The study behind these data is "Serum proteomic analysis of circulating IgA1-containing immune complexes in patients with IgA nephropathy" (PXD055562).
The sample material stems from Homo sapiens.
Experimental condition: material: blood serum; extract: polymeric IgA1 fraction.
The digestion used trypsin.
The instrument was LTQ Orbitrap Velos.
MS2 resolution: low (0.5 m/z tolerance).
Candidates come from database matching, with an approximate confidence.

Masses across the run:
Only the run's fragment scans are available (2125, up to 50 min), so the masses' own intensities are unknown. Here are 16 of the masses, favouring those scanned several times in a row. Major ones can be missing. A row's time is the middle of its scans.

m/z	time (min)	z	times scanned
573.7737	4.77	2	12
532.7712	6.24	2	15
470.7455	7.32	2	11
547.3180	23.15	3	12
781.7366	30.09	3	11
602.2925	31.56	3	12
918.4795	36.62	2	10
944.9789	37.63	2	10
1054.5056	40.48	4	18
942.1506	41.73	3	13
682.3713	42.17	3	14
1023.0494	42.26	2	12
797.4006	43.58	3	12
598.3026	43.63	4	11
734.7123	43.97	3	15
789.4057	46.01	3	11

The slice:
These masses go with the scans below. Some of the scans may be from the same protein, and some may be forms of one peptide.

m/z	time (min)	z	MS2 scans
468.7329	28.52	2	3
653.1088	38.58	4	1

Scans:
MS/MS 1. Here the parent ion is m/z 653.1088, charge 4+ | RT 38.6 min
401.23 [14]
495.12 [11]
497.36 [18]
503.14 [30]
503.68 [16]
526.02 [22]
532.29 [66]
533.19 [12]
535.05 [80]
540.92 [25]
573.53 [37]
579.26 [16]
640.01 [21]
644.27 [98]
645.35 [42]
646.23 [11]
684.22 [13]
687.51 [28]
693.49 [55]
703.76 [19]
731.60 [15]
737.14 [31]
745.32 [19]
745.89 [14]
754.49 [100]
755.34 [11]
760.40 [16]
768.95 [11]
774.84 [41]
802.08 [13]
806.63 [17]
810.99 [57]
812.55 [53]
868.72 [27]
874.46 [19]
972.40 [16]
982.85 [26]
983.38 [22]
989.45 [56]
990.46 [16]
Peptide: no reliable match

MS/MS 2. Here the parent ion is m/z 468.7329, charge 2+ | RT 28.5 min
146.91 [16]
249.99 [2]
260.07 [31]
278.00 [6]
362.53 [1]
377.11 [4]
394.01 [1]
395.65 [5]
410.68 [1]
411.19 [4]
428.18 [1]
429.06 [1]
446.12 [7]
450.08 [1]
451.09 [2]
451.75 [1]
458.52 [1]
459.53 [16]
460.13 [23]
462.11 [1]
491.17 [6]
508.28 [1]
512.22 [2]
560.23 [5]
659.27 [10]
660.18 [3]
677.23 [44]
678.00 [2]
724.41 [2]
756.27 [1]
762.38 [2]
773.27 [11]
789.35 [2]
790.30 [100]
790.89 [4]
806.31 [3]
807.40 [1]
Peptide: YTHQFLQ - 85%; alternatively none of these - 15%
What each peak is: 146.91 y1, 260.07 y2, 395.65 b6++, 459.53 precursor-H2O++, 659.27 b5-H2O, 677.23 b5, 762.38 a6, 773.27 y6 or b6-NH3, 790.30 b6

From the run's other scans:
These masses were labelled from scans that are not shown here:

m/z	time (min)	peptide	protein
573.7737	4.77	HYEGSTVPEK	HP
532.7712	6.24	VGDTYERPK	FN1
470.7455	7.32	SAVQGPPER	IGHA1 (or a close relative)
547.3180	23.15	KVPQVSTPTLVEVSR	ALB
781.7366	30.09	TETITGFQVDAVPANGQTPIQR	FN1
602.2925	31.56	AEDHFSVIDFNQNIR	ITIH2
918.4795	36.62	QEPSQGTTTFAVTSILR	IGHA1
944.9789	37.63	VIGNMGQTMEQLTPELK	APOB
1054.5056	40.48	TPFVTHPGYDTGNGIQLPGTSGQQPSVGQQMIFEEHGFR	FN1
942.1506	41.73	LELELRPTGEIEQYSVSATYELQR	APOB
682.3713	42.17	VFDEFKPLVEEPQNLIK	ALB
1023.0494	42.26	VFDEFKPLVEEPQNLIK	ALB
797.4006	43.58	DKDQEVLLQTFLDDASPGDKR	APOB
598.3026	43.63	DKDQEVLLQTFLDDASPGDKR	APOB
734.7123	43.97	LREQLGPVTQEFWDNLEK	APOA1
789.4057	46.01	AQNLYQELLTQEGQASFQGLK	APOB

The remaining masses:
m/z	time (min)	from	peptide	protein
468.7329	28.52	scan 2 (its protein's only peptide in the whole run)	YTHQFLQ	ITPR3 (rests on one peptide)
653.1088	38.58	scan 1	unknown	-